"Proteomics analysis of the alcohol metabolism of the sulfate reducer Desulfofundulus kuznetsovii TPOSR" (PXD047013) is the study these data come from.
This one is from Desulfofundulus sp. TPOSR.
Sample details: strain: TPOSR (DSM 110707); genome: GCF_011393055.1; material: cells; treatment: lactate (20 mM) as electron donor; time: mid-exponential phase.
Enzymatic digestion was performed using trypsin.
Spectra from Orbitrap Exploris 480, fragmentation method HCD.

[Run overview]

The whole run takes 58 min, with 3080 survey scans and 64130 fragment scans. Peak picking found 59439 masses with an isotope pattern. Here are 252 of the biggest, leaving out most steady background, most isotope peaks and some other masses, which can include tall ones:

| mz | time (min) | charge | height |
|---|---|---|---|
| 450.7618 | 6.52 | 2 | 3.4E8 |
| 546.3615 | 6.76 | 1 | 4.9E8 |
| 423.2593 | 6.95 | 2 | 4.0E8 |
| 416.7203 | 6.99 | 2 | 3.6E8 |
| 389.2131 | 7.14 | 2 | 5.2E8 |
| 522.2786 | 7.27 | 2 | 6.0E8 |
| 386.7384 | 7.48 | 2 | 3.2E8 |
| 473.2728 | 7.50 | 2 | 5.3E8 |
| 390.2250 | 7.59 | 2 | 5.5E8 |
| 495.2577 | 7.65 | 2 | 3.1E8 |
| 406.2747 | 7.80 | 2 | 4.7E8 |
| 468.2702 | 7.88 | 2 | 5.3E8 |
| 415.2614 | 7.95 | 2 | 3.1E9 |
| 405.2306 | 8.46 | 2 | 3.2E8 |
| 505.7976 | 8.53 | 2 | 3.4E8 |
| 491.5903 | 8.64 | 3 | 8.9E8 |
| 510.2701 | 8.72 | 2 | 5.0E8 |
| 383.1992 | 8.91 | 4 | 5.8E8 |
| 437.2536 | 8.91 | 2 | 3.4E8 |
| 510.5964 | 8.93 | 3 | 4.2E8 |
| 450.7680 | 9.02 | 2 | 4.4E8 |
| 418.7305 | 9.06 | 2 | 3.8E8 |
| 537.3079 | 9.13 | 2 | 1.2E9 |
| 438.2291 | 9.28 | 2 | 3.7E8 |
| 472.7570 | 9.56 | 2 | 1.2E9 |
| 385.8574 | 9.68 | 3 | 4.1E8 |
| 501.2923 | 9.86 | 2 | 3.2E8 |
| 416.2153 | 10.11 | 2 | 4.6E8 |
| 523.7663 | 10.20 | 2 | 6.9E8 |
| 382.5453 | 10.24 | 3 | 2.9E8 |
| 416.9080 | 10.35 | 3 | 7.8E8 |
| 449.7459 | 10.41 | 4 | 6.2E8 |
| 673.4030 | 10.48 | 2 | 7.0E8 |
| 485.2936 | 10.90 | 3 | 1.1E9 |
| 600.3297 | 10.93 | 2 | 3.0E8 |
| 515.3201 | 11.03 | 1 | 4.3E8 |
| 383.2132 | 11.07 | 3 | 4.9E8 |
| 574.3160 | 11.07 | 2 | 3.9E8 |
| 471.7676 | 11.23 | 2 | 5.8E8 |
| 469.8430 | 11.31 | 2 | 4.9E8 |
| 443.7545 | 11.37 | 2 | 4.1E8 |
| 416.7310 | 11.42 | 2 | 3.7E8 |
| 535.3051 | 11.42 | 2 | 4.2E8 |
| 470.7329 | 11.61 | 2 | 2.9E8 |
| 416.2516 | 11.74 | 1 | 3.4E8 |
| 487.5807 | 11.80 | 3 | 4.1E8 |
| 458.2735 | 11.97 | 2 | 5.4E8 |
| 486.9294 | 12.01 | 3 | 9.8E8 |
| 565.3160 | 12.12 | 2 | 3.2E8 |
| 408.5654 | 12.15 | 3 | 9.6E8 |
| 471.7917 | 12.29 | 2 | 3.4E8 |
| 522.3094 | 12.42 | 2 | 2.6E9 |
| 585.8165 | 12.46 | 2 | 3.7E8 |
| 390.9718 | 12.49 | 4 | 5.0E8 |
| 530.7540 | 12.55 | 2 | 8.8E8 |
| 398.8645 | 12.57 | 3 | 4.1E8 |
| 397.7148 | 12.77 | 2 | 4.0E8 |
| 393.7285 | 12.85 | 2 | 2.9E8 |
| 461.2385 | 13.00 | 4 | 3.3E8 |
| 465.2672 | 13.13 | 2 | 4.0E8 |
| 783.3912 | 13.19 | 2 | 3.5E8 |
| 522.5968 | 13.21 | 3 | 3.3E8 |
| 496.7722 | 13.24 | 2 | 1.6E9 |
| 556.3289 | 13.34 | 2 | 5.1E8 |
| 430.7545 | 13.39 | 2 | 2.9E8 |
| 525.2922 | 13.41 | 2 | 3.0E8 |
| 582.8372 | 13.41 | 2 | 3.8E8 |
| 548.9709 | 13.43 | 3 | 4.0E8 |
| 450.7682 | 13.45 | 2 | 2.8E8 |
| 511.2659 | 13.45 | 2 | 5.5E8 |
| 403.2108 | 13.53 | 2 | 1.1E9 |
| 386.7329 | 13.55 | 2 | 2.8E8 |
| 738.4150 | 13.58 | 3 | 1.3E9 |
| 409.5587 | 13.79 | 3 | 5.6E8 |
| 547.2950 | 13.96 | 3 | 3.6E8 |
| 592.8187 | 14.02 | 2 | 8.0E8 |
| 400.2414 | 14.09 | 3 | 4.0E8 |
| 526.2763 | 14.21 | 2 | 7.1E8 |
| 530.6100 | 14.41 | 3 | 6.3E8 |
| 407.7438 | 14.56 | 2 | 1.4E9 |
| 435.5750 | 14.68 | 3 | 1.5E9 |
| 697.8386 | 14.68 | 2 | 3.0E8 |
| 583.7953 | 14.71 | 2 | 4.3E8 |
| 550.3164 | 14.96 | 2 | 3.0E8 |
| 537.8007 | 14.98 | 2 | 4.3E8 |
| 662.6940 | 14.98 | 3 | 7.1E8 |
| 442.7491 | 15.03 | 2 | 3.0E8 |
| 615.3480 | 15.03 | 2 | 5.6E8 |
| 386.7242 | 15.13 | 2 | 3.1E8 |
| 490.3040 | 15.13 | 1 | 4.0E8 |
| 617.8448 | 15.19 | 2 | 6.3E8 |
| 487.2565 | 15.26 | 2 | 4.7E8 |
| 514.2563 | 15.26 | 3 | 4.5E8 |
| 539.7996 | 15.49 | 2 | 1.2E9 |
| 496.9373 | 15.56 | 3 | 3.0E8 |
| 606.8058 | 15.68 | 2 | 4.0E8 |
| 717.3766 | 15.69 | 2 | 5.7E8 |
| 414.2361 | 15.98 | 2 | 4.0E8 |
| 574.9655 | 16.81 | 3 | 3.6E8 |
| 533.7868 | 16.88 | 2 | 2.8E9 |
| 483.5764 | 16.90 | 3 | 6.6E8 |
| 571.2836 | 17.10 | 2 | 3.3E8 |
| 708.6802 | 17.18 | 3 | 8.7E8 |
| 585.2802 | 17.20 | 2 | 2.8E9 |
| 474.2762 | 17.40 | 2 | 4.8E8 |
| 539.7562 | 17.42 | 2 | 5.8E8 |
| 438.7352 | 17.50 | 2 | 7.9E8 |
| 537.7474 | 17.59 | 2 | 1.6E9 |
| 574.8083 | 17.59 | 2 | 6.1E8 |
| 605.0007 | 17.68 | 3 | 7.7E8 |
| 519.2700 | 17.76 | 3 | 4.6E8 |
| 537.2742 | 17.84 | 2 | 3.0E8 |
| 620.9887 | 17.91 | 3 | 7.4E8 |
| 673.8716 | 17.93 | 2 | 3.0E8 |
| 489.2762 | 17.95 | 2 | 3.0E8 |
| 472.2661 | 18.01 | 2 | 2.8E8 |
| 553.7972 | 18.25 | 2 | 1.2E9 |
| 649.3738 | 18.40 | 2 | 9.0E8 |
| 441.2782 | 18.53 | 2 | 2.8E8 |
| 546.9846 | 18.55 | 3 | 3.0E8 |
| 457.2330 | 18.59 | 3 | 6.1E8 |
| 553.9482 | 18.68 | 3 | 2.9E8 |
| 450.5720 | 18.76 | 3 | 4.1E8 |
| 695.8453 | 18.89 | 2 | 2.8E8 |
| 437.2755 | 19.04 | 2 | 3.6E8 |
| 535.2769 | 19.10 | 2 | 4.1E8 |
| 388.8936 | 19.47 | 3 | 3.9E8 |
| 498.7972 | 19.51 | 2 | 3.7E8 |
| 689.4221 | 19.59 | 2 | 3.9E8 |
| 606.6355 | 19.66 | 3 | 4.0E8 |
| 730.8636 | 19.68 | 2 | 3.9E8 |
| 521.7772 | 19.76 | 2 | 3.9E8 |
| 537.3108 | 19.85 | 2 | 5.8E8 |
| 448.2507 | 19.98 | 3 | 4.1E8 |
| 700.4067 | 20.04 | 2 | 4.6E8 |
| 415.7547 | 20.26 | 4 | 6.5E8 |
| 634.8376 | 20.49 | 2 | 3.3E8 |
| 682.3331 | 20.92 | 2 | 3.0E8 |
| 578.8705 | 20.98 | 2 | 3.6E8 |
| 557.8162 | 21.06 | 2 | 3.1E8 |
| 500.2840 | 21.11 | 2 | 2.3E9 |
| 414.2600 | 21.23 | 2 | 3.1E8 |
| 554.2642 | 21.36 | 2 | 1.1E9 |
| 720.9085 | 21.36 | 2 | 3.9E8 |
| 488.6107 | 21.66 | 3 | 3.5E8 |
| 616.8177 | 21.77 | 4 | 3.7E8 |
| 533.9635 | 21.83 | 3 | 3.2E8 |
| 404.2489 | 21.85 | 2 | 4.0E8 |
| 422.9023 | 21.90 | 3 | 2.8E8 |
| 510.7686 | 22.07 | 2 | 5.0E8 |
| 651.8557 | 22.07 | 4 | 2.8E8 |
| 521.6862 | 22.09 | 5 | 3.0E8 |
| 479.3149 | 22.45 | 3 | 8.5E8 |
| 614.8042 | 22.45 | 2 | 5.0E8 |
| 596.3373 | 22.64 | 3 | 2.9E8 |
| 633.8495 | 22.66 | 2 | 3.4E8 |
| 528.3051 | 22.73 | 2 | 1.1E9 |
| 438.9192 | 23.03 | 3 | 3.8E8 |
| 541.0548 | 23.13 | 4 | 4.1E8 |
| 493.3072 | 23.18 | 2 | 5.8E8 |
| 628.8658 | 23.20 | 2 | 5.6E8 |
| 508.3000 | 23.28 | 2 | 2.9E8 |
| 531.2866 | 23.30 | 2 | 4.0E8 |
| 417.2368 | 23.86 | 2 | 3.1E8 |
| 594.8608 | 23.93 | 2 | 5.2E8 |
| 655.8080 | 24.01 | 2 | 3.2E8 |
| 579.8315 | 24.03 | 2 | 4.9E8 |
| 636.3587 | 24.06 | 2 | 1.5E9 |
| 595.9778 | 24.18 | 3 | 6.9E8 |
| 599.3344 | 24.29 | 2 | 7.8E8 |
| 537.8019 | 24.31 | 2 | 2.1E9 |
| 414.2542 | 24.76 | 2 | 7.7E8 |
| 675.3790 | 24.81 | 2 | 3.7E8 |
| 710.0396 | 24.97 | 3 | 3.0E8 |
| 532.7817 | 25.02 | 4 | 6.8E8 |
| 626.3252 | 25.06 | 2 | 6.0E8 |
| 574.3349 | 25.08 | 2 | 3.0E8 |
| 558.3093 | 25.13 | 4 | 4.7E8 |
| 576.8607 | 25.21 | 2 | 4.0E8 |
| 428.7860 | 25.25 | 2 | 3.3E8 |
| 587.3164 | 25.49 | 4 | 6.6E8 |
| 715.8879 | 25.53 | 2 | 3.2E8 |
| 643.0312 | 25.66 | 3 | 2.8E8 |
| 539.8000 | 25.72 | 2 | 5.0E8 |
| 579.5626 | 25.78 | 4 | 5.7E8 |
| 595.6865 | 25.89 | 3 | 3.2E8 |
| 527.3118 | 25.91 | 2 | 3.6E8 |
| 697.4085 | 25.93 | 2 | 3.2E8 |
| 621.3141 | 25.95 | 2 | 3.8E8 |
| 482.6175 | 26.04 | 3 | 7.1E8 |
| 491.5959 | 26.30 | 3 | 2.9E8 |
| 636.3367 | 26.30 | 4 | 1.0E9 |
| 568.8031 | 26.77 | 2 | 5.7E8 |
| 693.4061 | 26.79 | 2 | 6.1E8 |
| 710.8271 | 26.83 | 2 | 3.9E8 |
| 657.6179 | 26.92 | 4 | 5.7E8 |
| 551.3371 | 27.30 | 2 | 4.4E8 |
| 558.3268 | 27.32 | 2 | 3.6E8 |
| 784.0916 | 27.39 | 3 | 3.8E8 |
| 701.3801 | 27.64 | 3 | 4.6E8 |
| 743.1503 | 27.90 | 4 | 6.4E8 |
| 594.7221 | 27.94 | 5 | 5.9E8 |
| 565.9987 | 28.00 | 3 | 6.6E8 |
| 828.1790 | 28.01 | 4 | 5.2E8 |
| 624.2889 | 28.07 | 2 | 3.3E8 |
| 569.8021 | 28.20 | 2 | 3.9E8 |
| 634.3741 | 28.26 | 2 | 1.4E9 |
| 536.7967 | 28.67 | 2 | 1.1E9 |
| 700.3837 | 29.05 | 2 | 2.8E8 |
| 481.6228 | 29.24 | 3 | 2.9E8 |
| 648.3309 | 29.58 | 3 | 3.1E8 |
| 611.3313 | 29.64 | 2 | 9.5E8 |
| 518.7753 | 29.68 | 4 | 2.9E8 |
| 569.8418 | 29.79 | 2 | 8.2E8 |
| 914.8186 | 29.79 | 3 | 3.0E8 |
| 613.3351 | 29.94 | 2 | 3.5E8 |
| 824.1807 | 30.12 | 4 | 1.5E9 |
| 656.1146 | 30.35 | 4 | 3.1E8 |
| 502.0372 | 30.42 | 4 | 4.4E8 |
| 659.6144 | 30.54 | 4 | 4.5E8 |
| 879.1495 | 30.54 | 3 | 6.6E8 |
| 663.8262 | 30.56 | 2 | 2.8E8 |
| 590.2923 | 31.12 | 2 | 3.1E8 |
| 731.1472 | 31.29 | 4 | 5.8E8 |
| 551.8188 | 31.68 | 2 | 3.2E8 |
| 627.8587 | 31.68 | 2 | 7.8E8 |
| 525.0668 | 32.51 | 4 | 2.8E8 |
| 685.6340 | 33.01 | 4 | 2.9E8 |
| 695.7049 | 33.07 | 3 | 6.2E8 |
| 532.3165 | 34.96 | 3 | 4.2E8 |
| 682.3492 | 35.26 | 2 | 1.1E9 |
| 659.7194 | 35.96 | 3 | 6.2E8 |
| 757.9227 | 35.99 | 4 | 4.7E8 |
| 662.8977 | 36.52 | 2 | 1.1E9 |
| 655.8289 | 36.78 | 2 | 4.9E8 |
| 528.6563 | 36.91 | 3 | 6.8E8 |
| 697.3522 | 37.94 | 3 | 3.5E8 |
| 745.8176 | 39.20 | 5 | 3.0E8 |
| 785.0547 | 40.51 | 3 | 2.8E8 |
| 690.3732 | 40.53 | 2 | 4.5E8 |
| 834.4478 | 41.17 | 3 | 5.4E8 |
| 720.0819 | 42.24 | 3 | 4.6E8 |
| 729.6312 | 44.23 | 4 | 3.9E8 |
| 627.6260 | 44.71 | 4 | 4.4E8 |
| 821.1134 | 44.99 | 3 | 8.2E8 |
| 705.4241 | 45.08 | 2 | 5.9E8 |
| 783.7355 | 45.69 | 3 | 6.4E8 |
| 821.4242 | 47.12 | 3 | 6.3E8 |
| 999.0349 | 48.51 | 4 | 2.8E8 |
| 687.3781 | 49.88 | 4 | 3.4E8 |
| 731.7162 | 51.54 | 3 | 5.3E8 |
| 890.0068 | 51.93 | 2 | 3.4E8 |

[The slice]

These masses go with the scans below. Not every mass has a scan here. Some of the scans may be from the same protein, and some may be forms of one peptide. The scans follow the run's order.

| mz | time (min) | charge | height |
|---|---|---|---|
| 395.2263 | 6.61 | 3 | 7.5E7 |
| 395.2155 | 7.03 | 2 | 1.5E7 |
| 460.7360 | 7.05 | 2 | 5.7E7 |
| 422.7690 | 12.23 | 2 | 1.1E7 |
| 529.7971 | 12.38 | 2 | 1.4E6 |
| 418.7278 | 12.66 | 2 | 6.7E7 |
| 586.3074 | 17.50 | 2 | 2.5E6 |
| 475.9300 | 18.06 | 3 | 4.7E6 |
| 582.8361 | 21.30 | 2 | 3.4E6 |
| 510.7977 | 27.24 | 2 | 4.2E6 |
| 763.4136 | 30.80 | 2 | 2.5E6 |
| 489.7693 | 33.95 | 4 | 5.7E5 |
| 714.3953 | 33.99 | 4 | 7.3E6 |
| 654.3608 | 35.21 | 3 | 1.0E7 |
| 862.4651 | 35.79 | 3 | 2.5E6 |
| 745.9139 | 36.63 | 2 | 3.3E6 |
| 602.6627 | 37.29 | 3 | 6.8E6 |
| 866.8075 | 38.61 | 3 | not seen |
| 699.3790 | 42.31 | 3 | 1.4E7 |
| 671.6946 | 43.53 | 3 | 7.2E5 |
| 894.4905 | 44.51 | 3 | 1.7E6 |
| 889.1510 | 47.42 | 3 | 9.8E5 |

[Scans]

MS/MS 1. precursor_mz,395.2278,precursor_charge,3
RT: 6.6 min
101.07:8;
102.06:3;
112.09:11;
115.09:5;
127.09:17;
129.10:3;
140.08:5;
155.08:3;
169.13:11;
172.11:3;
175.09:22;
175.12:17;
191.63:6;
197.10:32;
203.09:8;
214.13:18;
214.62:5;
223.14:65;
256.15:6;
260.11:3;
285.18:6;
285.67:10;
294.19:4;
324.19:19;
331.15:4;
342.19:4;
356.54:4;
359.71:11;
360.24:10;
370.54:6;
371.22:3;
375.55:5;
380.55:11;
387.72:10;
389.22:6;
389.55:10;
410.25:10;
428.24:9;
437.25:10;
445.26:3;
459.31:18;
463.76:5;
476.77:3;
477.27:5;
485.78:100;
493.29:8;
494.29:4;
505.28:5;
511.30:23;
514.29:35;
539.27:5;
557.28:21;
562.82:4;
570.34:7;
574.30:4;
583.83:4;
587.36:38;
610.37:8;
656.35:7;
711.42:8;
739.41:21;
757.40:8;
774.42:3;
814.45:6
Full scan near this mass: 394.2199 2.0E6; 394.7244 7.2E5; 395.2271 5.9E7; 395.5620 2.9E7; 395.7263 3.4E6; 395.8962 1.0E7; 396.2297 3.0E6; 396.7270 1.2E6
Annotation: 102.06 immonium E | 112.09 immonium R-NH3 | 175.12 y1 | 197.10 b2-NH3 | 214.13 b2 | 214.62 y3-NH3^2+ | 223.14 y3^2+ | 256.15 b5^2+ | 324.19 y8^3+ | 387.72 y6^2+ | 389.22 parent-H2O^3+ | 389.55 parent-NH3^3+ | 410.25 b4 | 428.24 y3-NH3 | 437.25 y7^2+ | 445.26 y3 | 476.77 y8-H2O^2+ | 477.27 y8-NH3^2+ | 485.78 y8^2+ | 493.29 b5-H2O | 505.28 b9^2+ | 511.30 b5 | 557.28 y4-NH3 | 574.30 y4 | 610.37 b6 | 656.35 y5-NH3 | 739.41 b7 | 757.40 y6-NH3 | 774.42 y6
Rank 1: GRPVTVENRR
Conf.: high
From: Do/DeqQ family serine protease (SAMN02745219_03434, A0A1M6MHR5, Desulfofundulus thermosubterraneus)

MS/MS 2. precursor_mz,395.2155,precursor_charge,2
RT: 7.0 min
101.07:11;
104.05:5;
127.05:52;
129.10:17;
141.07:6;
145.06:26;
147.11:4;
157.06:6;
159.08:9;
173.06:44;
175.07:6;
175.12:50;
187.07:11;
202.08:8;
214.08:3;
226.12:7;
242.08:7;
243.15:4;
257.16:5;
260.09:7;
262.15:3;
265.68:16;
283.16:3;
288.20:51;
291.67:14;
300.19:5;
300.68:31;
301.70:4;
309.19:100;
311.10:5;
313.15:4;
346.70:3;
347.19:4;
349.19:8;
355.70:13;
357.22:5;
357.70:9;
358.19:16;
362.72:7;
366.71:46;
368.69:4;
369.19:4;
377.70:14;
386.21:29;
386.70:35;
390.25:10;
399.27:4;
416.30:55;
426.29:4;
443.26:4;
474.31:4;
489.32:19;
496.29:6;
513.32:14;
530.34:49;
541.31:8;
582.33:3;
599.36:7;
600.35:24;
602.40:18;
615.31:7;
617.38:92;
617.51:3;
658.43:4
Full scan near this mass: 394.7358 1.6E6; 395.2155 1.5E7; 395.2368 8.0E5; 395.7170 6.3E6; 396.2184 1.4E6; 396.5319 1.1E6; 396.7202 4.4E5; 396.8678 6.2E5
Annotation: 145.06 a2 | 173.06 b2 | 175.12 y1 | 202.08 internal-SN | 242.08 b3-H2O | 243.15 internal-NK | 257.16 y4-NH3^2+ | 260.09 b3 | 265.68 y4^2+ | 288.20 y2 | 300.19 y5-H2O^2+ | 300.68 y5-NH3^2+ | 309.19 y5^2+ | 357.70 y6-H2O^2+ | 358.19 y6-NH3^2+ | 366.71 y6^2+ | 386.21 parent-H2O^2+ | 386.70 parent-NH3^2+ | 399.27 y3-NH3 | 416.30 y3 | 443.26 internal-SNKI | 513.32 y4-NH3 | 530.34 y4 | 599.36 y5-H2O | 600.35 y5-NH3 | 615.31 b6 | 617.38 y5
Rank 1: GDSNKIR
Conf.: high
From: Do/DeqQ family serine protease (SAMN02745219_03434, A0A1M6MHR5, Desulfofundulus thermosubterraneus)

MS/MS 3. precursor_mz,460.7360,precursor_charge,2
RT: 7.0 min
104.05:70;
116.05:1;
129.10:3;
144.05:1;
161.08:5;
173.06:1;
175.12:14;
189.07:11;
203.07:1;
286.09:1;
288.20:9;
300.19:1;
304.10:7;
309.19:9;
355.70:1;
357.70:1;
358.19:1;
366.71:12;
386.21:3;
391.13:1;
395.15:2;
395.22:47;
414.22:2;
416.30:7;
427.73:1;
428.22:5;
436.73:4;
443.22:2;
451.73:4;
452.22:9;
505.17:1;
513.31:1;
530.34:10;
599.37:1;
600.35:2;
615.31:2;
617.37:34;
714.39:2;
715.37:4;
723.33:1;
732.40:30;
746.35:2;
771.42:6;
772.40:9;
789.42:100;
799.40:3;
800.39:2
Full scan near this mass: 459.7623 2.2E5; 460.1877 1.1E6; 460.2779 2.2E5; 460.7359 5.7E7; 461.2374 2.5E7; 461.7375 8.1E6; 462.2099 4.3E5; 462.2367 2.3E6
Relative to scan 2, the neutral mass is about 131.04 Da heavier. The two peak together, so the shorter may have broken off the longer in the ion source. Recurring here: that scan's y1, y2, y3, y4, y5, y5^2+ and y6^2+. Shifted by that mass: scan 2's b2 to 304.10 (b3 here), b3 to 391.13 (b4 here), b6 to 746.35 (b7 here).
Annotation: 104.05 immonium M | 161.08 a2 | 173.06 internal-GD | 175.12 y1 | 189.07 b2 | 203.07 internal-DS | 288.20 y2 | 300.19 y5-H2O^2+ | 304.10 b3 | 309.19 y5^2+ | 357.70 y6-H2O^2+ | 358.19 y6-NH3^2+ | 366.71 y6^2+ | 386.21 y7-H2O^2+ | 391.13 b4 | 395.22 y7^2+ | 416.30 y3 | 451.73 parent-H2O^2+ | 452.22 parent-NH3^2+ | 505.17 b5 | 513.31 y4-NH3 | 530.34 y4 | 599.37 y5-H2O | 600.35 y5-NH3 | 617.37 y5 | 714.39 y6-H2O | 715.37 y6-NH3 | 732.40 y6 | 746.35 b7 | 771.42 y7-H2O | 772.40 y7-NH3 | 789.42 y7
Rank 1: MGDSNKIR
Conf.: high
From: Do/DeqQ family serine protease (SAMN02745219_03434, A0A1M6MHR5, Desulfofundulus thermosubterraneus)

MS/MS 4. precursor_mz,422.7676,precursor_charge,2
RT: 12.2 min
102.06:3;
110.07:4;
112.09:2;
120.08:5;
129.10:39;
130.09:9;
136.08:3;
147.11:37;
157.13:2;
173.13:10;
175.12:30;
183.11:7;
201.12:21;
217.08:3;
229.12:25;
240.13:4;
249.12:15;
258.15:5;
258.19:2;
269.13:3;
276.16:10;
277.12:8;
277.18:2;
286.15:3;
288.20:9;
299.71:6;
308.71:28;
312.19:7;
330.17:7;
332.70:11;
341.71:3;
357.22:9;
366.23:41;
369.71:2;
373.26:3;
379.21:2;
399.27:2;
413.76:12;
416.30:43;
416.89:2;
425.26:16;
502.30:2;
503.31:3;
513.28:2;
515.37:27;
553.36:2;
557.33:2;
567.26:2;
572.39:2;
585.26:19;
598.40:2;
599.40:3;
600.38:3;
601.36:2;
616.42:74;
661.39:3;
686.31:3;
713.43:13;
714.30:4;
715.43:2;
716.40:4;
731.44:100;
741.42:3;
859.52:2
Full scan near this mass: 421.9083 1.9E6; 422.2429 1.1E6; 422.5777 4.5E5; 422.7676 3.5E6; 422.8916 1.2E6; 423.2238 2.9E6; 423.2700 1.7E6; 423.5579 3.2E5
Annotation: 112.09 immonium R-NH3 | 175.12 y1 | 201.12 a2 | 217.08 internal-DT | 229.12 b2 | 258.19 y4^2+ | 288.20 y2 | 299.71 y5-H2O^2+ | 308.71 y5^2+ | 330.17 b3 | 357.22 y6-H2O^2+ | 366.23 y6^2+ | 399.27 y3-NH3 | 413.76 parent-H2O^2+ | 416.30 y3 | 515.37 y4 | 557.33 b5 | 598.40 y5-H2O | 599.40 y5-NH3 | 616.42 y5 | 713.43 y6-H2O | 731.44 y6
Rank 1: IDTVKIR
Conf.: fairly high
From: Do/DeqQ family serine protease (SAMN02745219_03434, A0A1M6MHR5, Desulfofundulus thermosubterraneus)

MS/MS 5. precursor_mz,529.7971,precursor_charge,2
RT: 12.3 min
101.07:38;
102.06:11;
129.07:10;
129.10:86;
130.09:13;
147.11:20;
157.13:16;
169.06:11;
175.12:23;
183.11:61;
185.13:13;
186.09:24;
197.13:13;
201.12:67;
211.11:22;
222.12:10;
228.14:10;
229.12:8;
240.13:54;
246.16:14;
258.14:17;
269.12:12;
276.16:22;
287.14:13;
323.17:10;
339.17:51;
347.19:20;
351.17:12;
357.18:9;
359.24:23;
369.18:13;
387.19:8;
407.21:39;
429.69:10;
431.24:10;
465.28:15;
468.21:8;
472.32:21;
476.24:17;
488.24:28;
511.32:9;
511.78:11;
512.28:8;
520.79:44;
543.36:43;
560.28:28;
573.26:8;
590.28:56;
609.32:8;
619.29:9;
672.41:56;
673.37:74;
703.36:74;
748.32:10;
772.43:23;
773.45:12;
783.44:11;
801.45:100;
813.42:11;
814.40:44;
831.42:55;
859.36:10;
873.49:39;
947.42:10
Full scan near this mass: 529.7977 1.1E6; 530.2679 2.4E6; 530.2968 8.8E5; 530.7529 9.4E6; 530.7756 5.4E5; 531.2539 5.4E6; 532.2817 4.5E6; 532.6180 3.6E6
Annotation: 102.06 a1 | 175.12 y1 | 240.13 b2-H2O | 246.16 y2 | 258.14 b2 | 359.24 y3 | 369.18 b3-H2O | 387.19 b3 | 465.28 y8^2+ | 472.32 y4 | 520.79 parent-H2O^2+ | 543.36 y5 | 672.41 y6 | 783.44 y7-H2O | 801.45 y7
Rank 1: EKEEAILAR
Conf.: high
From: Endoribonuclease YbeY (ybeY, A0A1M6A8H4, Desulfofundulus thermosubterraneus)

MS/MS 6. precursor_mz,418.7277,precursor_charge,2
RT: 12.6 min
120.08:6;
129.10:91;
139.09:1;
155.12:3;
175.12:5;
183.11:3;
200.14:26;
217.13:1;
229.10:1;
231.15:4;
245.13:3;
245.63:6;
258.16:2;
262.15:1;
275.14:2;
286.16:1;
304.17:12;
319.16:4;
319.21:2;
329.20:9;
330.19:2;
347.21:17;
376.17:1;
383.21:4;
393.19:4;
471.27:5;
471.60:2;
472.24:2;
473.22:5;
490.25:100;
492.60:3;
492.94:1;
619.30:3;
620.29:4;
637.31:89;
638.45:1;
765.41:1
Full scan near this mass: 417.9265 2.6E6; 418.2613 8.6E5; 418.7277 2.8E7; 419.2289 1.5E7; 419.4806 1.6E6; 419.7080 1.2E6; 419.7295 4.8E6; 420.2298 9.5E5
Annotation: none made
Rank 1: unidentified

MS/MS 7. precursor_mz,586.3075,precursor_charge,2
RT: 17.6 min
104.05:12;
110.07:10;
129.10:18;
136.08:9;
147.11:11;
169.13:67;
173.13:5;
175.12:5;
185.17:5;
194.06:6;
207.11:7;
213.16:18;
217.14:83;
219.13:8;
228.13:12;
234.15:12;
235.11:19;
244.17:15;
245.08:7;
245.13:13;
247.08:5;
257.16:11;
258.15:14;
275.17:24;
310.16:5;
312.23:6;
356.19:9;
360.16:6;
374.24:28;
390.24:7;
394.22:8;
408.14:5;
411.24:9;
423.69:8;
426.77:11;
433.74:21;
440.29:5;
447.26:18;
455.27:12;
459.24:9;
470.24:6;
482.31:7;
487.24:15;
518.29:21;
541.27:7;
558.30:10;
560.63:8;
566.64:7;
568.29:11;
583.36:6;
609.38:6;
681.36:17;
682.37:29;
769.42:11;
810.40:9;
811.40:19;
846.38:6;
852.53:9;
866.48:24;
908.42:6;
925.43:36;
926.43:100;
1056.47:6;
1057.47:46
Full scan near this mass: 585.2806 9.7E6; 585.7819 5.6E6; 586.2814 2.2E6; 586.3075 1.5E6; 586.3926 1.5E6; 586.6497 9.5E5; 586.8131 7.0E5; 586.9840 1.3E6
Annotation: 136.08 immonium Y | 175.12 y1 | 207.11 a2 | 235.11 b2 | 433.74 y8^2+ | 482.31 y4 | 583.36 y5 | 769.42 y7 | 866.48 y8
Rank 1: YAAPGETPPLR
Conf.: fairly high
From: Arginine repressor (argR, A0A1M6I6K6, Desulfofundulus thermosubterraneus)
Another precursor seems to contribute: IMDEYAGGVSK [z=2] - 147.11 y1 | 234.15 y2 | 245.13 b2 | 360.16 b3 | 390.24 y4 | 447.26 y5 | 518.29 y6 | 681.36 y7 | 810.40 y8 | 925.43 y9 | 1056.47 y10

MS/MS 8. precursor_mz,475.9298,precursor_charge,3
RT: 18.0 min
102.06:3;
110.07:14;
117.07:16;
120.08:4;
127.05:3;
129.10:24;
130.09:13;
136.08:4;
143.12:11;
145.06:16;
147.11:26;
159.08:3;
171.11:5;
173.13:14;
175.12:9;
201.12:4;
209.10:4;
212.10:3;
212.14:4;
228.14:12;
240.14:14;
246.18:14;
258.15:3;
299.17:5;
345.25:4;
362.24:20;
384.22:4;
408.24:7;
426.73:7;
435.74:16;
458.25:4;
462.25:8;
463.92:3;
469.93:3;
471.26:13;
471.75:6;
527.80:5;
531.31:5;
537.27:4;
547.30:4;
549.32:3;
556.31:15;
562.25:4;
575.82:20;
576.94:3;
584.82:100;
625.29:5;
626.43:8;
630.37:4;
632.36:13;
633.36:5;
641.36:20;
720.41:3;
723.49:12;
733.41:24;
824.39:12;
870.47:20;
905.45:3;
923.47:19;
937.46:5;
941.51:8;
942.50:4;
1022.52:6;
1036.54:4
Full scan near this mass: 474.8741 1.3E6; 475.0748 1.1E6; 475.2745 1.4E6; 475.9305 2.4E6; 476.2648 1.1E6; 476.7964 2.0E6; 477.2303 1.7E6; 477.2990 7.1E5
Annotation: 102.06 immonium E | 110.07 immonium H | 117.07 a2 | 127.05 b2-H2O | 129.10 y1-H2O | 130.09 y1-NH3 | 143.12 internal-LG-CO | 145.06 b2 | 147.11 y1 | 159.08 internal-TG | 171.11 internal-LG | 173.13 y3^2+ | 201.12 internal-SL | 209.10 internal-AH | 228.14 internal-LGG | 240.14 b3-H2O | 246.18 y2 | 258.15 b3 | 299.17 internal-GGLA | 345.25 y3 | 426.73 y8-H2O^2+ | 435.74 y8^2+ | 462.25 y9-H2O^2+ | 469.93 parent-H2O^3+ | 471.26 y9^2+ | 527.80 y10^2+ | 547.30 y11-H2O^2+ | 556.31 b7 | 575.82 y12-H2O^2+ | 584.82 y12^2+ | 632.36 y6 | 641.36 y13^2+ | 733.41 y7 | 870.47 y8 | 941.51 y9
Rank 1: GSLGGLAHTTGEVVK
Conf.: high
From: LAO/AO transport system kinase (SAMN02745219_00931, A0A1M6DIX7, Desulfofundulus thermosubterraneus)

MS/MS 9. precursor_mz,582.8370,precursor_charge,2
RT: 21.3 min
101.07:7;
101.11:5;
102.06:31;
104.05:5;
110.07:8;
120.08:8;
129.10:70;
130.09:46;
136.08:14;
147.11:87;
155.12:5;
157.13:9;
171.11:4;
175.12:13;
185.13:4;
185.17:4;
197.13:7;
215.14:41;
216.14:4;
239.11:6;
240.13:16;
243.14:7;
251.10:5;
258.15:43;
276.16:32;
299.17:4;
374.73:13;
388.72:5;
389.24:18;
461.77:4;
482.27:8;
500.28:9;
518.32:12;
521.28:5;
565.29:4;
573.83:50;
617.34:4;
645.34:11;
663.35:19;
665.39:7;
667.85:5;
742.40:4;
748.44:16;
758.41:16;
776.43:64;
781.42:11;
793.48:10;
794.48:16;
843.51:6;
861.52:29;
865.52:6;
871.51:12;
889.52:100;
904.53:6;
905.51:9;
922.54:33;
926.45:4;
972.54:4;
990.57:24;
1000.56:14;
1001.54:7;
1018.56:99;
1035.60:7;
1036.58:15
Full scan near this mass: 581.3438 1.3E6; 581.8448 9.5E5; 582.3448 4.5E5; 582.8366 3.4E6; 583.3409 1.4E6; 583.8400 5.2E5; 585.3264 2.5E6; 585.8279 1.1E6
Annotation: 101.11 immonium K | 102.06 a1 | 129.10 y1-H2O | 130.09 y1-NH3 | 136.08 immonium Y | 147.11 y1 | 215.14 a2 | 243.14 b2 | 258.15 y2-H2O | 276.16 y2 | 388.72 b6^2+ | 389.24 y3 | 461.77 y7^2+ | 482.27 b4-H2O | 500.28 b4 | 518.32 y8^2+ | 573.83 parent-H2O^2+ | 645.34 b5-H2O | 663.35 b5 | 665.39 y5 | 758.41 b6-H2O | 776.43 b6 | 861.52 a7 | 871.51 b7-H2O | 889.52 b7 | 904.53 y7-H2O | 905.51 y7-NH3 | 922.54 y7 | 990.57 a8 | 1000.56 b8-H2O | 1001.54 b8-NH3 | 1018.56 b8
Rank 1: EITRYLLEK
Conf.: high
From: LAO/AO transport system kinase (SAMN02745219_00931, A0A1M6DIX7, Desulfofundulus thermosubterraneus)

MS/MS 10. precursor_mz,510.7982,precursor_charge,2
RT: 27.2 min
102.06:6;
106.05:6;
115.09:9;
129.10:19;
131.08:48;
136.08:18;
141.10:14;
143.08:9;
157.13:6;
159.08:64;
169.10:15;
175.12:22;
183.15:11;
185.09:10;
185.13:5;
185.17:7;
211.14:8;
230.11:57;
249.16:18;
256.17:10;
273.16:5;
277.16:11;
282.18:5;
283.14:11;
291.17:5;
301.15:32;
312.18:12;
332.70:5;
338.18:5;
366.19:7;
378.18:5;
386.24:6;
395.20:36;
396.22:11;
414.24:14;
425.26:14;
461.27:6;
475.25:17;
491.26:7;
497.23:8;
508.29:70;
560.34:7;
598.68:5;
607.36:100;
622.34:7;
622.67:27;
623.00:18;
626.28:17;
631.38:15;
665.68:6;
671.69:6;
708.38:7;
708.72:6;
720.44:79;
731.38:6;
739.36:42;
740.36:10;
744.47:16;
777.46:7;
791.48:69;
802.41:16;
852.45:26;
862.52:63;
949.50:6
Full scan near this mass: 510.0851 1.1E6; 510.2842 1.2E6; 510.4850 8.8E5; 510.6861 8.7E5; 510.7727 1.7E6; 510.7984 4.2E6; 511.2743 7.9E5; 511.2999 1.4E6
Annotation: 115.09 internal-AA-CO | 131.08 a2 | 136.08 immonium Y | 143.08 internal-AA | 157.13 internal-AL-CO | 159.08 b2 | 175.12 y1 | 185.13 internal-AL | 230.11 b3 | 256.17 internal-AAL | 273.16 a4 | 283.14 b4-H2O | 301.15 b4 | 338.18 y2 | 378.18 y3-NH3 | 386.24 a5 | 395.20 y3 | 396.22 b5-H2O | 414.24 b5 | 491.26 y4-NH3 | 508.29 y4 | 607.36 y5 | 720.44 y6 | 791.48 y7 | 862.52 y8
Rank 1: SAAALVLGYR
Conf.: high
From: Cobyrinate a,c-diamide synthase (cbiA, A0A1M6B9Z2, Desulfofundulus thermosubterraneus)

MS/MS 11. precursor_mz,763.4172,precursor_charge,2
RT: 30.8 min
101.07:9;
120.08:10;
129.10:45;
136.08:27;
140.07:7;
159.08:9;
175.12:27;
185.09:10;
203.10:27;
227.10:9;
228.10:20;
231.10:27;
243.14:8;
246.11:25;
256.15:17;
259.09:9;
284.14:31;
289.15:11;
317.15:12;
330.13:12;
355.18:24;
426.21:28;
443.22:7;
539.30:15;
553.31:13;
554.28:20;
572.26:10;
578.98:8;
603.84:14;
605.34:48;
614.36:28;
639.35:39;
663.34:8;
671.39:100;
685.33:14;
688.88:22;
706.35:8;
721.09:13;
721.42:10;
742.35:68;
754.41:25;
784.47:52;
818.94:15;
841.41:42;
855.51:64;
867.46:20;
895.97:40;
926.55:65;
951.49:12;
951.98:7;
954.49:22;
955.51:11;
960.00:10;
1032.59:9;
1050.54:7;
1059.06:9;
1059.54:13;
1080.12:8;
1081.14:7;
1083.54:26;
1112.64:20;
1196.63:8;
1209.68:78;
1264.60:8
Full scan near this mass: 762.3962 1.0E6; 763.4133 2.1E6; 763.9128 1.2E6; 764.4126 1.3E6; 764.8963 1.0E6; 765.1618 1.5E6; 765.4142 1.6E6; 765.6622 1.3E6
Annotation: 159.08 internal-TG | 175.12 y1 | 228.10 b3-H2O | 246.11 b3 | 256.15 internal-PW-CO | 284.14 internal-PW | 289.15 a4 | 317.15 b4 | 355.18 internal-APW | 426.21 internal-APWA | 539.30 internal-PWAAI | 605.34 y12^2+ | 614.36 y6 | 671.39 y7 | 754.41 parent-H2O^2+ | 784.47 y8 | 855.51 y9 | 926.55 y10 | 1209.68 y12
Rank 1: STGAPWAAIGPVTAAR
Conf.: high
From: Prephenate dehydratase (SAMN02745219_00385, A0A1M6BC41, Desulfofundulus thermosubterraneus)

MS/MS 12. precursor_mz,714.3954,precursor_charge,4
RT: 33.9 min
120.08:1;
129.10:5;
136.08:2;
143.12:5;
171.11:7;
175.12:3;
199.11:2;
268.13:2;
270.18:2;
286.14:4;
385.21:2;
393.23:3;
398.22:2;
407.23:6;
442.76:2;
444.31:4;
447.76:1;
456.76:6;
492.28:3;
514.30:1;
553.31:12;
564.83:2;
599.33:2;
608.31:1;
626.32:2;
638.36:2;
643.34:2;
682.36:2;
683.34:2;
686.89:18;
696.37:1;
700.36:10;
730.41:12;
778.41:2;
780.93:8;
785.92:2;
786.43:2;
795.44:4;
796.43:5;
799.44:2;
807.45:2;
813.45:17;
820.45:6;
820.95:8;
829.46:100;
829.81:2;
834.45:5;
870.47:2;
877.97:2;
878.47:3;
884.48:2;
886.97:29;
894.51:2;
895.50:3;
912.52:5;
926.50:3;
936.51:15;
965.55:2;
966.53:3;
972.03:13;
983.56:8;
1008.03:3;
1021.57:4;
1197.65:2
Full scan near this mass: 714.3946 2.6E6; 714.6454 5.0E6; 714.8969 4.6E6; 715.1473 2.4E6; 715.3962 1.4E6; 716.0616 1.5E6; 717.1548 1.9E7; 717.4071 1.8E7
Annotation: 120.08 b2-H2O^2+ | 143.12 internal-GI-CO | 171.11 internal-GI | 175.12 y1 | 199.11 internal-PT | 270.18 internal-VGI | 286.14 internal-AVD | 385.21 internal-VAVD | 398.22 b8-H2O^2+ | 407.23 b8^2+ | 444.31 y3 | 447.76 b9-H2O^2+ | 456.76 b9^2+ | 492.28 b10^2+ | 514.30 y10^2+ | 553.31 y16^3+ | 564.83 y11^2+ | 599.33 b12^2+ | 638.36 y12^2+ | 643.34 b6 | 683.34 b7-NH3 | 686.89 y13^2+ | 700.36 b7 | 730.41 y14^2+ | 780.93 y15^2+ | 795.44 b8-H2O | 796.43 b8-NH3 | 813.45 b8 | 820.45 y16-H2O^2+ | 820.95 y16-NH3^2+ | 829.46 y16^2+ | 877.97 y17-H2O^2+ | 886.97 y17^2+ | 894.51 b9-H2O | 895.50 b9-NH3 | 912.52 b9 | 936.51 y18^2+ | 965.55 b10-H2O | 966.53 b10-NH3 | 972.03 y19^2+ | 983.56 b10 | 1021.57 y20^2+ | 1197.65 b12
Rank 1: QKGETVGIVAVDPTSPFTGGALLGDRIR
Conf.: high
From: LAO/AO transport system kinase (SAMN02745219_00931, A0A1M6DIX7, Desulfofundulus thermosubterraneus)

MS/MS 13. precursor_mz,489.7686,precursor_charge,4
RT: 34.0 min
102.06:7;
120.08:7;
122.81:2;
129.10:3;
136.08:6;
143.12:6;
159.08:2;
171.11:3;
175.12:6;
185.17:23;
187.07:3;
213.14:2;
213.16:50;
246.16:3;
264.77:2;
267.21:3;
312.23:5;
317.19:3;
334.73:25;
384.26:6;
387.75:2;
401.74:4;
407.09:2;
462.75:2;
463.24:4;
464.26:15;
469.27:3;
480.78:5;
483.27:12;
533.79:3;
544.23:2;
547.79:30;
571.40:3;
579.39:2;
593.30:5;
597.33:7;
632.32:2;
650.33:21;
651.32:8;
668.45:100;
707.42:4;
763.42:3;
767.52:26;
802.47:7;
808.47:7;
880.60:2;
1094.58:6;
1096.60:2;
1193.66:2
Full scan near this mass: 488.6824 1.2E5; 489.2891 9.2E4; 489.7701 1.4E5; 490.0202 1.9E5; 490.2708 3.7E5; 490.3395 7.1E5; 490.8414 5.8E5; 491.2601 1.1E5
Annotation: 102.06 immonium E | 120.08 immonium F | 136.08 immonium Y | 143.12 a2 | 171.11 b2 | 175.12 y1 | 246.16 y2 | 317.19 y3 | 401.74 b8^2+ | 464.26 b4 | 483.27 b9^2+ | 547.79 b10^2+ | 593.30 y5 | 597.33 b11^2+ | 632.32 y6-H2O | 650.33 y6 | 763.42 y7 | 802.47 b8 | 1094.58 b10 | 1193.66 b11
Rank 1: VAHRPGALYEVLGEFAAR
Conf.: high
From: Prephenate dehydratase (SAMN02745219_00385, A0A1M6BC41, Desulfofundulus thermosubterraneus)

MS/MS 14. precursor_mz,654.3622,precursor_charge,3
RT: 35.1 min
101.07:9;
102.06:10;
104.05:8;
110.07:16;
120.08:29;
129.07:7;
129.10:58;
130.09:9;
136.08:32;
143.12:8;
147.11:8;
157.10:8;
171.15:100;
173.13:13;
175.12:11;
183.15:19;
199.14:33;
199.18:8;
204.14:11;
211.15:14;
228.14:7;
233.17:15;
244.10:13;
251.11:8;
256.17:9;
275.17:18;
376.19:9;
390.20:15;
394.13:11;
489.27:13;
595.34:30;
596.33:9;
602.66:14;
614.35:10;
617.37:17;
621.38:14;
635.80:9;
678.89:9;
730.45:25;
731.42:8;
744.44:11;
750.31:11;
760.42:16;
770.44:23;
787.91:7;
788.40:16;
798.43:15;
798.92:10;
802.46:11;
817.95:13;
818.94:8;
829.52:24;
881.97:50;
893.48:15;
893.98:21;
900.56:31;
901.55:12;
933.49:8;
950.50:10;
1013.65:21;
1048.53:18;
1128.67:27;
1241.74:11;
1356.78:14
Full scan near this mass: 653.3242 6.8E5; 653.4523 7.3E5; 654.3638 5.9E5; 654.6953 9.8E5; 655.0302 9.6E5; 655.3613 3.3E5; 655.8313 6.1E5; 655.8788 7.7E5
Annotation: 101.07 internal-GA-CO | 129.07 internal-GA | 129.10 y1-H2O | 130.09 y1-NH3 | 136.08 immonium Y | 147.11 y1 | 157.10 internal-VG | 171.15 a2 | 199.14 b2 | 204.14 y2 | 228.14 internal-VGA | 244.10 internal-GAD | 256.17 b3 | 275.17 y3 | 390.20 y4 | 394.13 internal-DYD | 489.27 y5 | 617.37 y6 | 621.38 y12^2+ | 678.89 y13^2+ | 730.45 y7 | 760.42 y14^2+ | 817.95 y15^2+ | 829.52 y8 | 881.97 y17^2+ | 900.56 y9 | 1013.65 y10 | 1128.67 y11 | 1241.74 y12 | 1356.78 y13
Rank 1: VVGADYDLDLAVLKVDAGK
Conf.: high
From: Do/DeqQ family serine protease (SAMN02745219_03434, A0A1M6MHR5, Desulfofundulus thermosubterraneus)

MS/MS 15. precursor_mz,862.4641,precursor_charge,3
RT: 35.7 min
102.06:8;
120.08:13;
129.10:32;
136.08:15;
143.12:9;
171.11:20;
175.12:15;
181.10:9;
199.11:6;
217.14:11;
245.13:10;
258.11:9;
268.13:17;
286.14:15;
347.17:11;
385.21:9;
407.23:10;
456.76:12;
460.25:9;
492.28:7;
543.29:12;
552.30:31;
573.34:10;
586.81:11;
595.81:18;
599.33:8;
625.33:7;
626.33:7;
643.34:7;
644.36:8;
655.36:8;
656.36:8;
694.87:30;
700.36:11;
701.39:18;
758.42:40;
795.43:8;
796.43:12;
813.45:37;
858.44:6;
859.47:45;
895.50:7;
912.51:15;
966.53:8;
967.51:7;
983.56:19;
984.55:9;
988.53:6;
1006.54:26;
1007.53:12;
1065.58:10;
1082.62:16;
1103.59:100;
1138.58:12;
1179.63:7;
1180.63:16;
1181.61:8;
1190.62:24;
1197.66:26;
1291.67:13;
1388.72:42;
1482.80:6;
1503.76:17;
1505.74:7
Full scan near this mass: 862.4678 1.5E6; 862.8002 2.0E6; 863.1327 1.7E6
Against scan 12, this peptide measures about 269.18 Da lighter. The peaks in common include scan 12's b8^2+, b9, b9^2+, b10, b10^2+, b12, b12^2+ and y1. Moved by the same mass, divided by the ion's charge: that scan's y13^2+ to 552.30 (y11^2+ here), y14^2+ to 595.81 (y12^2+ here), y16^2+ to 694.87 (y14^2+ here).
Annotation: 102.06 immonium E | 120.08 b2-H2O^2+ | 143.12 internal-GI-CO | 171.11 internal-GI | 175.12 y1 | 181.10 internal-PT-H2O | 199.11 internal-PT | 217.14 internal-PF-CO | 245.13 internal-PF | 286.14 internal-AVD | 347.17 y3 | 385.21 internal-VAVD | 407.23 b8^2+ | 456.76 b9^2+ | 460.25 y4 | 492.28 b10^2+ | 543.29 y11-H2O^2+ | 552.30 y11^2+ | 573.34 y5 | 586.81 y12-H2O^2+ | 595.81 y12^2+ | 599.33 b12^2+ | 625.33 b6-H2O | 643.34 b6 | 644.36 y6 | 694.87 y14^2+ | 700.36 b7 | 701.39 y7 | 758.42 y8 | 795.43 b8-H2O | 796.43 b8-NH3 | 813.45 b8 | 859.47 y9 | 895.50 b9-NH3 | 912.51 b9 | 966.53 b10-NH3 | 983.56 b10 | 988.53 y10-H2O | 1006.54 y10 | 1065.58 b11-NH3 | 1082.62 b11 | 1103.59 y11 | 1179.63 b12-H2O | 1180.63 b12-NH3 | 1190.62 y12 | 1197.66 b12 | 1291.67 y13 | 1388.72 y14 | 1482.80 b15 | 1503.76 y15
Rank 1: QKGETVGIVAVDPTSPFTGGALLGDR
Conf.: high
From: LAO/AO transport system kinase (SAMN02745219_00931, A0A1M6DIX7, Desulfofundulus thermosubterraneus)

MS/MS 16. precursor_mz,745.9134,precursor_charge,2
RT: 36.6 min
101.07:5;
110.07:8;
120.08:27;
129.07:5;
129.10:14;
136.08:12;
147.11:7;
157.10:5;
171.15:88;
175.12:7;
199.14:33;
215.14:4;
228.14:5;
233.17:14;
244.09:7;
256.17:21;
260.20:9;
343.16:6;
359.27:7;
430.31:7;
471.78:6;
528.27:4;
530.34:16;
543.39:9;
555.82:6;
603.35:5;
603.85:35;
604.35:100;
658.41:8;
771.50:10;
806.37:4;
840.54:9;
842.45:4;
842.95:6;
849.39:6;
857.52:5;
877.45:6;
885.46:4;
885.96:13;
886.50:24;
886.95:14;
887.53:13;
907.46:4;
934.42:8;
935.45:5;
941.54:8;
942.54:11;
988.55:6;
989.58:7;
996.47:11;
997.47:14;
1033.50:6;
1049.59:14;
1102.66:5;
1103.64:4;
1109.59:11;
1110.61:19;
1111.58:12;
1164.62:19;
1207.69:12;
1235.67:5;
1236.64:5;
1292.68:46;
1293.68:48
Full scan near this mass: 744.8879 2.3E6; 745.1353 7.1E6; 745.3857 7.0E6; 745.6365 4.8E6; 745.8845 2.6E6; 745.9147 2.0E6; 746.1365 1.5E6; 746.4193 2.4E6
Relative to scan 14, this peptide measures about 470.25 Da lighter. Recurring here: that scan's b2, b3 and y1. Shifted by that mass: scan 14's y7 to 260.20 (y2 here), y8 to 359.27 (y3 here), y9 to 430.31 (y4 here), y10 to 543.39 (y5 here), y11 to 658.41 (y6 here).
Annotation: 129.10 y1-H2O | 136.08 immonium Y | 147.11 y1 | 171.15 a2 | 199.14 b2 | 228.14 internal-VGA | 244.09 internal-GAD | 256.17 b3 | 260.20 y2 | 343.16 internal-VGAD | 359.27 y3 | 430.31 y4 | 543.39 y5 | 658.41 y6 | 771.50 y7 | 1049.59 y9 | 1164.62 y10 | 1235.67 y11 | 1292.68 y12 | 1293.68 y12 isotope
Rank 1: VVGADYDLDLAVLK
Conf.: high
From: Do/DeqQ family serine protease (SAMN02745219_03434, A0A1M6MHR5, Desulfofundulus thermosubterraneus)

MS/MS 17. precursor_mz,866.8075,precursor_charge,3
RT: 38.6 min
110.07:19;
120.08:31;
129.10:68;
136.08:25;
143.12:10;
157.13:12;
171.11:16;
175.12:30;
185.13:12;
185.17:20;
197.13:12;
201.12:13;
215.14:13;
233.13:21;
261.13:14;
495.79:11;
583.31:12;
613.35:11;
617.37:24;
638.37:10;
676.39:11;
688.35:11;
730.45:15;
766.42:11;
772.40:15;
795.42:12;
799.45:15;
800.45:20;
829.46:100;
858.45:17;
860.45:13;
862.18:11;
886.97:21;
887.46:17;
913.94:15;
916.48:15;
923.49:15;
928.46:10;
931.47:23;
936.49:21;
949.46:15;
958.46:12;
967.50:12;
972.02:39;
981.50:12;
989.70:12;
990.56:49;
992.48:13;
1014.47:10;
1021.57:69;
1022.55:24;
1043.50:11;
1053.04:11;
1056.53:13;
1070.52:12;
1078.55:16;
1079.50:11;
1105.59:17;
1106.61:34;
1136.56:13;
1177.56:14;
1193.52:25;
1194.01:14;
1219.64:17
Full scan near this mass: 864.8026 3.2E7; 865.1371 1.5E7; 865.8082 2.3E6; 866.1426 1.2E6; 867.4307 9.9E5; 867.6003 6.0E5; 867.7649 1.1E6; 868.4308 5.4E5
Relative to scan 12, the neutral mass is about 256.15 Da lighter. The peaks in common include that scan's y1, y12^2+, y16^2+, y17^2+, y18^2+, y19^2+ and y20^2+.
Annotation: 120.08 immonium F | 175.12 y1 | 638.37 y12^2+ | 829.46 y16^2+ | 886.97 y17^2+ | 923.49 b10-H2O | 936.49 y18^2+ | 972.02 y19^2+ | 1021.57 y20^2+ | 1106.61 y22^2+
Rank 1: GETVGIVAVDPTSPFTGGALLGDRIR
Conf.: fairly high
From: LAO/AO transport system kinase (SAMN02745219_00931, A0A1M6DIX7, Desulfofundulus thermosubterraneus)

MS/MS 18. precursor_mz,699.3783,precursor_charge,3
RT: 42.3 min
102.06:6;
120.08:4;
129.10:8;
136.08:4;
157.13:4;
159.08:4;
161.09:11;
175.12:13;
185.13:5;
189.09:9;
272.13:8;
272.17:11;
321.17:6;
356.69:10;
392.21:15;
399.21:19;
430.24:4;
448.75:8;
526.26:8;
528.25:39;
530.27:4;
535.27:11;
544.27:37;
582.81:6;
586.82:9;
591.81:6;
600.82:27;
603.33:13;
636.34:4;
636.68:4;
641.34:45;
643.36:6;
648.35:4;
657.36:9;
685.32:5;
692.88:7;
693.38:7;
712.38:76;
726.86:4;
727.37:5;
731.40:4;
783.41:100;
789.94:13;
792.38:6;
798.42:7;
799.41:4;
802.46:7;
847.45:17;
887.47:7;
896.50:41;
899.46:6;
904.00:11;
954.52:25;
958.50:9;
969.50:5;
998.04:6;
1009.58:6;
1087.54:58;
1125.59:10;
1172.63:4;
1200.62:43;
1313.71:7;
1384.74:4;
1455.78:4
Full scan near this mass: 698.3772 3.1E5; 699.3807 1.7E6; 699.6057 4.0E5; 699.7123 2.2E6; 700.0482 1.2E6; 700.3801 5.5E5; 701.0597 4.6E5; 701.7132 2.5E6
Annotation: none made
Rank 1: no peptide assigned

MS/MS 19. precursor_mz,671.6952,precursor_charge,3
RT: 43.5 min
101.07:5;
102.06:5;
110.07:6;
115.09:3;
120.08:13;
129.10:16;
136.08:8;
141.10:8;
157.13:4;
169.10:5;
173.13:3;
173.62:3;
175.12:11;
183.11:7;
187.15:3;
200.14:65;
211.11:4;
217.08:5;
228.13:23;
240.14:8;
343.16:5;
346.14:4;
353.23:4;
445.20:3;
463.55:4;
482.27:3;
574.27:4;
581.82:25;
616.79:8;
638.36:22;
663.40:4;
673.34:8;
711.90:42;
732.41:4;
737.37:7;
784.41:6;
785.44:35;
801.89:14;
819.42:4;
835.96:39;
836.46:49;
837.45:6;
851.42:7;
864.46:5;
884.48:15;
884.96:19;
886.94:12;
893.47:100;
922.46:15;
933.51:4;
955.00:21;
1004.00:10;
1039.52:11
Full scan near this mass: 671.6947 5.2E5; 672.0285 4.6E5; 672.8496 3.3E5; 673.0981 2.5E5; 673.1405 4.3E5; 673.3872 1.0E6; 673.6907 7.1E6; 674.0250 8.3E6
Annotation: 102.06 immonium E | 120.08 immonium F | 175.12 y1 | 200.14 a2 | 211.11 b2-NH3 | 217.08 internal-DT | 228.13 b2 | 343.16 b3 | 482.27 y8^2+ | 581.82 y11^2+ | 638.36 y12^2+ | 673.34 b13-NH3^2+ | 711.90 y13^2+ | 737.37 b14-H2O^2+ | 785.44 y14^2+ | 835.96 y15^2+ | 836.46 y15^2+ isotope | 851.42 b7 | 884.48 y16-H2O^2+ | 884.96 y16-NH3^2+ | 893.47 y16^2+
Rank 1: NLDTFFLGAAGVREVFTR
Conf.: fairly high
From: Cobyrinate a,c-diamide synthase (cbiA, A0A1M6B9Z2, Desulfofundulus thermosubterraneus)

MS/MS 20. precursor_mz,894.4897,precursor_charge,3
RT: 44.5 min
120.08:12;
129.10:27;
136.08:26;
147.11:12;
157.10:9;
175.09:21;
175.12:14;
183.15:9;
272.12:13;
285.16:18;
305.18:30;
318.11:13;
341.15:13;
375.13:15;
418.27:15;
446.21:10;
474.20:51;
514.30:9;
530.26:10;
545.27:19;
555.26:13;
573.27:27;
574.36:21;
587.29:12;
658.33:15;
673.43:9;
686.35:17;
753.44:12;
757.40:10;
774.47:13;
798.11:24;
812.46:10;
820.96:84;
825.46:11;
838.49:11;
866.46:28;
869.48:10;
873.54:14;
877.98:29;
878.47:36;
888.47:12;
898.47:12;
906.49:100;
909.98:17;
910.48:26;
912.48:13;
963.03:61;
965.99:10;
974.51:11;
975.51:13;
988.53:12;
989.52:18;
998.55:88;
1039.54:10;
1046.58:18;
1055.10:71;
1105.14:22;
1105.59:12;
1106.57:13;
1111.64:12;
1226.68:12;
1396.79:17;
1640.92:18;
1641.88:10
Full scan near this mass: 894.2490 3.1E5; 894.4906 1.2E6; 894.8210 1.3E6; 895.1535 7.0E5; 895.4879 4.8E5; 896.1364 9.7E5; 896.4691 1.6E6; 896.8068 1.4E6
Annotation: 120.08 immonium F | 129.10 a2 | 147.11 y1 | 157.10 b2 | 272.12 b3 | 285.16 internal-IGN | 305.18 y3 | 318.11 internal-DW[Oxidation] | 375.13 internal-GDW[Oxidation] | 418.27 y4 | 446.21 a4 | 474.20 b4 | 530.26 internal-DW[Oxidation]VI | 555.26 b5-H2O | 573.27 b5 | 574.36 y6 | 673.43 y7 | 686.35 b6 | 757.40 b7 | 774.47 y8 | 820.96 y16^2+ | 869.48 y17-NH3^2+ | 873.54 y9 | 877.98 y17^2+ | 888.47 parent-H2O^3+ | 906.49 y18^2+ | 963.03 y19^2+ | 998.55 y20^2+ | 1046.58 y21-NH3^2+ | 1055.10 y21^2+ | 1111.64 y11 | 1226.68 y12 | 1396.79 y14 | 1640.92 y16
Rank 1: VGDW[Oxidation]VIAIGNPFGLDHTVTVGVISAK
Conf.: fairly high
From: Do/DeqQ family serine protease (SAMN02745219_03434, A0A1M6MHR5, Desulfofundulus thermosubterraneus)

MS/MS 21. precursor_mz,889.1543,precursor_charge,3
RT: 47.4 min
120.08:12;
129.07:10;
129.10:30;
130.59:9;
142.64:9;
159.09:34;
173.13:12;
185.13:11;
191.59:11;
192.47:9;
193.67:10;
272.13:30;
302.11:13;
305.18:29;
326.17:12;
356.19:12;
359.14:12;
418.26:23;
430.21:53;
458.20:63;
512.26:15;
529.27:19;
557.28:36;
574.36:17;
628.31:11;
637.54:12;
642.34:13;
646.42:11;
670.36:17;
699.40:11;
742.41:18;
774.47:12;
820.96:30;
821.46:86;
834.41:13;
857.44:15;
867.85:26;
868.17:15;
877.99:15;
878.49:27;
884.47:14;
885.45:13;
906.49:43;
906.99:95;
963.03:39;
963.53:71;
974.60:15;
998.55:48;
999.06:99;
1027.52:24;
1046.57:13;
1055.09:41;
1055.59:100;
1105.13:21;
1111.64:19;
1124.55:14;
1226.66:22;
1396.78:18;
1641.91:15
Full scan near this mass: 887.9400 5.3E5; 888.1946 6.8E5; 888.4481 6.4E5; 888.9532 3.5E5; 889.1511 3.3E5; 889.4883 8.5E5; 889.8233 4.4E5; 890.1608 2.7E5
Against scan 20, this peptide measures about 16.01 Da lighter. Shared peaks include that scan's y12, y14, y16^2+, y17^2+, y18^2+, y19^2+, y20^2+ and y21^2+. Moved by the same mass: that scan's b4 to 458.20, b5 to 557.28, b6 to 670.36.
Annotation: 120.08 immonium F | 129.10 a2 | 159.09 immonium W | 272.13 b3 | 305.18 y3 | 359.14 internal-GDW | 418.26 y4 | 430.21 a4 | 458.20 b4 | 557.28 b5 | 574.36 y6 | 670.36 b6 | 774.47 y8 | 820.96 y16^2+ | 877.99 y17^2+ | 878.49 y17^2+ isotope | 906.49 y18^2+ | 963.03 y19^2+ | 963.53 y19^2+ isotope | 974.60 y10 | 998.55 y20^2+ | 999.06 y20^2+ isotope | 1046.57 b20^2+ | 1055.09 y21^2+ | 1055.59 y21^2+ isotope | 1111.64 y11 | 1226.66 y12 | 1396.78 y14
Rank 1: VGDWVIAIGNPFGLDHTVTVGVISAK
Conf.: high
From: Do/DeqQ family serine protease (SAMN02745219_03434, A0A1M6MHR5, Desulfofundulus thermosubterraneus)

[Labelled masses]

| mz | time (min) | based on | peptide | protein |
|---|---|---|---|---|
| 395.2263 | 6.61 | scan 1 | GRPVTVENRR | Do/DeqQ family serine protease (A0A1M6MHR5) |
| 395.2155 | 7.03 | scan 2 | GDSNKIR | Do/DeqQ family serine protease (A0A1M6MHR5) |
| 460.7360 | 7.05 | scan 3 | MGDSNKIR | Do/DeqQ family serine protease (A0A1M6MHR5) |
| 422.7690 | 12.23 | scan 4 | IDTVKIR | Do/DeqQ family serine protease (A0A1M6MHR5) |
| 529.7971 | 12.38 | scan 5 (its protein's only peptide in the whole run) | EKEEAILAR | ybeY (rests on one peptide) |
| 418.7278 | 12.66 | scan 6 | unknown | - |
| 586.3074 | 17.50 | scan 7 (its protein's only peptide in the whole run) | YAAPGETPPLR | argR (rests on one peptide) |
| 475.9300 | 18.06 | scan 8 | GSLGGLAHTTGEVVK | LAO/AO transport system kinase (A0A1M6DIX7) |
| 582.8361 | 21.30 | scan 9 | EITRYLLEK | LAO/AO transport system kinase (A0A1M6DIX7) |
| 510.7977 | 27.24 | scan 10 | SAAALVLGYR | cbiA |
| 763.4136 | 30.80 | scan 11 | STGAPWAAIGPVTAAR | Prephenate dehydratase (A0A1M6BC41) |
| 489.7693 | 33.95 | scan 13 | VAHRPGALYEVLGEFAAR | Prephenate dehydratase (A0A1M6BC41) |
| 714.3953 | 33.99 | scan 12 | QKGETVGIVAVDPTSPFTGGALLGDRIR | LAO/AO transport system kinase (A0A1M6DIX7) |
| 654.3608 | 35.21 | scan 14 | VVGADYDLDLAVLKVDAGK | Do/DeqQ family serine protease (A0A1M6MHR5) |
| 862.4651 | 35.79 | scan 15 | QKGETVGIVAVDPTSPFTGGALLGDR | LAO/AO transport system kinase (A0A1M6DIX7) |
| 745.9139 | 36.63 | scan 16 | VVGADYDLDLAVLK | Do/DeqQ family serine protease (A0A1M6MHR5) |
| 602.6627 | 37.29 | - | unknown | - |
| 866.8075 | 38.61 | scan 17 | GETVGIVAVDPTSPFTGGALLGDRIR | LAO/AO transport system kinase (A0A1M6DIX7) |
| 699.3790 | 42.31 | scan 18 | unknown | - |
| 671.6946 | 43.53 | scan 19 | NLDTFFLGAAGVREVFTR | cbiA |
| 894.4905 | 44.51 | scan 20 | VGDW[Oxidation]VIAIGNPFGLDHTVTVGVISAK | Do/DeqQ family serine protease (A0A1M6MHR5) |
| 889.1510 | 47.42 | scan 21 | VGDWVIAIGNPFGLDHTVTVGVISAK | Do/DeqQ family serine protease (A0A1M6MHR5) |

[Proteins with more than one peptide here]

- Scans 1, 2, 3, 4, 14, 16, 20 and 21: 7 peptides of Do/DeqQ family serine protease (SAMN02745219_03434, A0A1M6MHR5, Desulfofundulus thermosubterraneus). These scans cover residues 71-77, 151-169 and 176-219 of its 383 residues.
- Scans 8, 9, 12, 15 and 17: 5 peptides of LAO/AO transport system kinase (SAMN02745219_00931, A0A1M6DIX7, Desulfofundulus thermosubterraneus). These scans cover residues 134-161, 180-194 and 367-375 of its 398 residues.
- Scans 10 and 19: 2 peptides of Cobyrinate a,c-diamide synthase (cbiA, A0A1M6B9Z2, Desulfofundulus thermosubterraneus). These scans cover residues 60-77 and 128-137 of its 465 residues.
- Scans 11 and 13: 2 peptides of Prephenate dehydratase (SAMN02745219_00385, A0A1M6BC41, Desulfofundulus thermosubterraneus). These scans cover residues 146-161 and 204-221 of its 421 residues.